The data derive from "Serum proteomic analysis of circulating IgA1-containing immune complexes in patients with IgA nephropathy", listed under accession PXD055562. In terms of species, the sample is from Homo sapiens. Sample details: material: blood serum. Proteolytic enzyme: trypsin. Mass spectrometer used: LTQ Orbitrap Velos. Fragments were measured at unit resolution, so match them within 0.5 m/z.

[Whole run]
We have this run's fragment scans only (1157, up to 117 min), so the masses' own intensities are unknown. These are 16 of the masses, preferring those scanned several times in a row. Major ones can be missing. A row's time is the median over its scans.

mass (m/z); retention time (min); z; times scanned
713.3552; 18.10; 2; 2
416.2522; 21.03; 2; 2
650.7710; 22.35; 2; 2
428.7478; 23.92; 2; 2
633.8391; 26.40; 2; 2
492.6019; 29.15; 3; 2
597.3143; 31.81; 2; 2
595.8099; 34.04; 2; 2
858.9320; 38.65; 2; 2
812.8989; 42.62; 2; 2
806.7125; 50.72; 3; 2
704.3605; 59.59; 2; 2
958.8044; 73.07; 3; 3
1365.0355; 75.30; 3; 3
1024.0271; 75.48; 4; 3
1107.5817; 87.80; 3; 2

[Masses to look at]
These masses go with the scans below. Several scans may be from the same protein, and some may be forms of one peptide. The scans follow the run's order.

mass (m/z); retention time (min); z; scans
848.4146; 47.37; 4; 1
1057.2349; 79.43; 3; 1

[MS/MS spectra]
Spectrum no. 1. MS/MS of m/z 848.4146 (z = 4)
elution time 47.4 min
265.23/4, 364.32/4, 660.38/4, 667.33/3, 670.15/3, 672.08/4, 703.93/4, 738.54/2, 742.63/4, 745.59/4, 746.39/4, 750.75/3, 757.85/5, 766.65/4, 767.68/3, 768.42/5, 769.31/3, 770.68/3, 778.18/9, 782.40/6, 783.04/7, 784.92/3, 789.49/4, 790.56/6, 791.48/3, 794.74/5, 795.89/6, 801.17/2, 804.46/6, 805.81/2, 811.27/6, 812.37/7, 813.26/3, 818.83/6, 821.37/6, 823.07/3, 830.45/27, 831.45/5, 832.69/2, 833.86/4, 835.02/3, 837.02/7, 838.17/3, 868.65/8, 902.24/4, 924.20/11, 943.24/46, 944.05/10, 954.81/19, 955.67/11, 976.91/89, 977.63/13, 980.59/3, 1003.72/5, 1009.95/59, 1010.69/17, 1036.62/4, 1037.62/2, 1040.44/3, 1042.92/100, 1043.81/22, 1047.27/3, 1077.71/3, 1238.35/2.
Best hit: TYVVTGNM(ox)GSNDKVGDFVATDLDTGRPSTTVR with an M+1 precursor (possible); alternatively TYVVTGNM(ox)GSN(deam)DKVGDFVATDLDTGRPSTTVR (unlikely); alternatively TYVVTGN(deam)M(ox)GSNDKVGDFVATDLDTGRPSTTVR (unlikely)
Peak annotations, assuming the first: b2 (265.23), b3 (364.32), y6 (660.38), y16++ (868.65), y26+++ (924.20), b27+++ or y27+++ (943.24), y18++ (954.81), y28+++ (976.91), b19-H2O++ (977.63), y29+++ (1009.95), y30+++ (1042.92)

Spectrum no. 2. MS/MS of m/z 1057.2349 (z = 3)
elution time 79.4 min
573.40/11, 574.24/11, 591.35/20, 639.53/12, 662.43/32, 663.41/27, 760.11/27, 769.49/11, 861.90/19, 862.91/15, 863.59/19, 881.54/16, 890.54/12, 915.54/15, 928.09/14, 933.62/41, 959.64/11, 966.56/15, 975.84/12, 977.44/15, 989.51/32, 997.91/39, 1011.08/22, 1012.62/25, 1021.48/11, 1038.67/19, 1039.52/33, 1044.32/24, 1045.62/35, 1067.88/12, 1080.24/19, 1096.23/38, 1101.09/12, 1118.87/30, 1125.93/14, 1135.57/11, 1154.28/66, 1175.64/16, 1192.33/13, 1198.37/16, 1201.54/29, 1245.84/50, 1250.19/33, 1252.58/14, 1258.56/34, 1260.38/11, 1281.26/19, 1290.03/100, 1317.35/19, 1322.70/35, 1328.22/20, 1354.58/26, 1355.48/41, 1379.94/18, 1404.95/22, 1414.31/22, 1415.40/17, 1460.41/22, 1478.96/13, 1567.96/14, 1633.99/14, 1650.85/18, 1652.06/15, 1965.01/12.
Best hit: NVQALEIELQSQLALKQSLEASLAETEGR with an M+1 precursor (unlikely); alternatively NVQALEIELQSQ(deam)LALKQSLEASLAETEGR (unlikely); alternatively NVQALEIELQ(deam)SQLALKQSLEASLAETEGR (unlikely); alternatively NVQ(deam)ALEIELQSQLALKQSLEASLAETEGR (unlikely)
Peak annotations, assuming the first: y5-NH3 (574.24), y5 (591.35), y6 (662.43), y14++ (760.11), b14++ (769.49), y9-H2O (915.54), y9 (933.62), b18++ (997.91), y20++ (1080.24), b20++ (1118.87), b21++ (1154.28), y11 (1175.64), y22-H2O++ (1192.33), y22++ (1201.54), b24++ (1290.03), b25++ (1354.58), b26++ (1404.95), y26++ (1414.31), b27-H2O++ (1460.41), b15 (1650.85)

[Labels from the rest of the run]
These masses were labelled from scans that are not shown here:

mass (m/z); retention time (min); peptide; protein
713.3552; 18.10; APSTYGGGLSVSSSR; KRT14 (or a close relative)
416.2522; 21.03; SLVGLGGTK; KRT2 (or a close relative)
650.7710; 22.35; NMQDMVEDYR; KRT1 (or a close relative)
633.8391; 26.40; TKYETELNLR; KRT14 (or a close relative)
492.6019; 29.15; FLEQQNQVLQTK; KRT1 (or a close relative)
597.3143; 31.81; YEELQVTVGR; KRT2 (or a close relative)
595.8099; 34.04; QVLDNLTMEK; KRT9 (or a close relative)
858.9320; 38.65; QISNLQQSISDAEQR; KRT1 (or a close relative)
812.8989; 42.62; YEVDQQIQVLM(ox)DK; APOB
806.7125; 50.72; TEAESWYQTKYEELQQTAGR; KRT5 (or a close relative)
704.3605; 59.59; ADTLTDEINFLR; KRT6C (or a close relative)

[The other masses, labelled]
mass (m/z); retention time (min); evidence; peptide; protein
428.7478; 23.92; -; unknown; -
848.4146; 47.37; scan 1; TYVVTGNM(ox)GSNDKVGDFVATDLDTGRPSTTVR with an M+1 precursor (modification uncertain); DSG1
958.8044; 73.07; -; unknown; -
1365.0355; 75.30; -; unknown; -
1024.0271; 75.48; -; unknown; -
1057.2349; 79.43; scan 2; NVQALEIELQSQLALKQSLEASLAETEGR with an M+1 precursor (only a guess); KRT10 (or a close relative), if the peptide is right
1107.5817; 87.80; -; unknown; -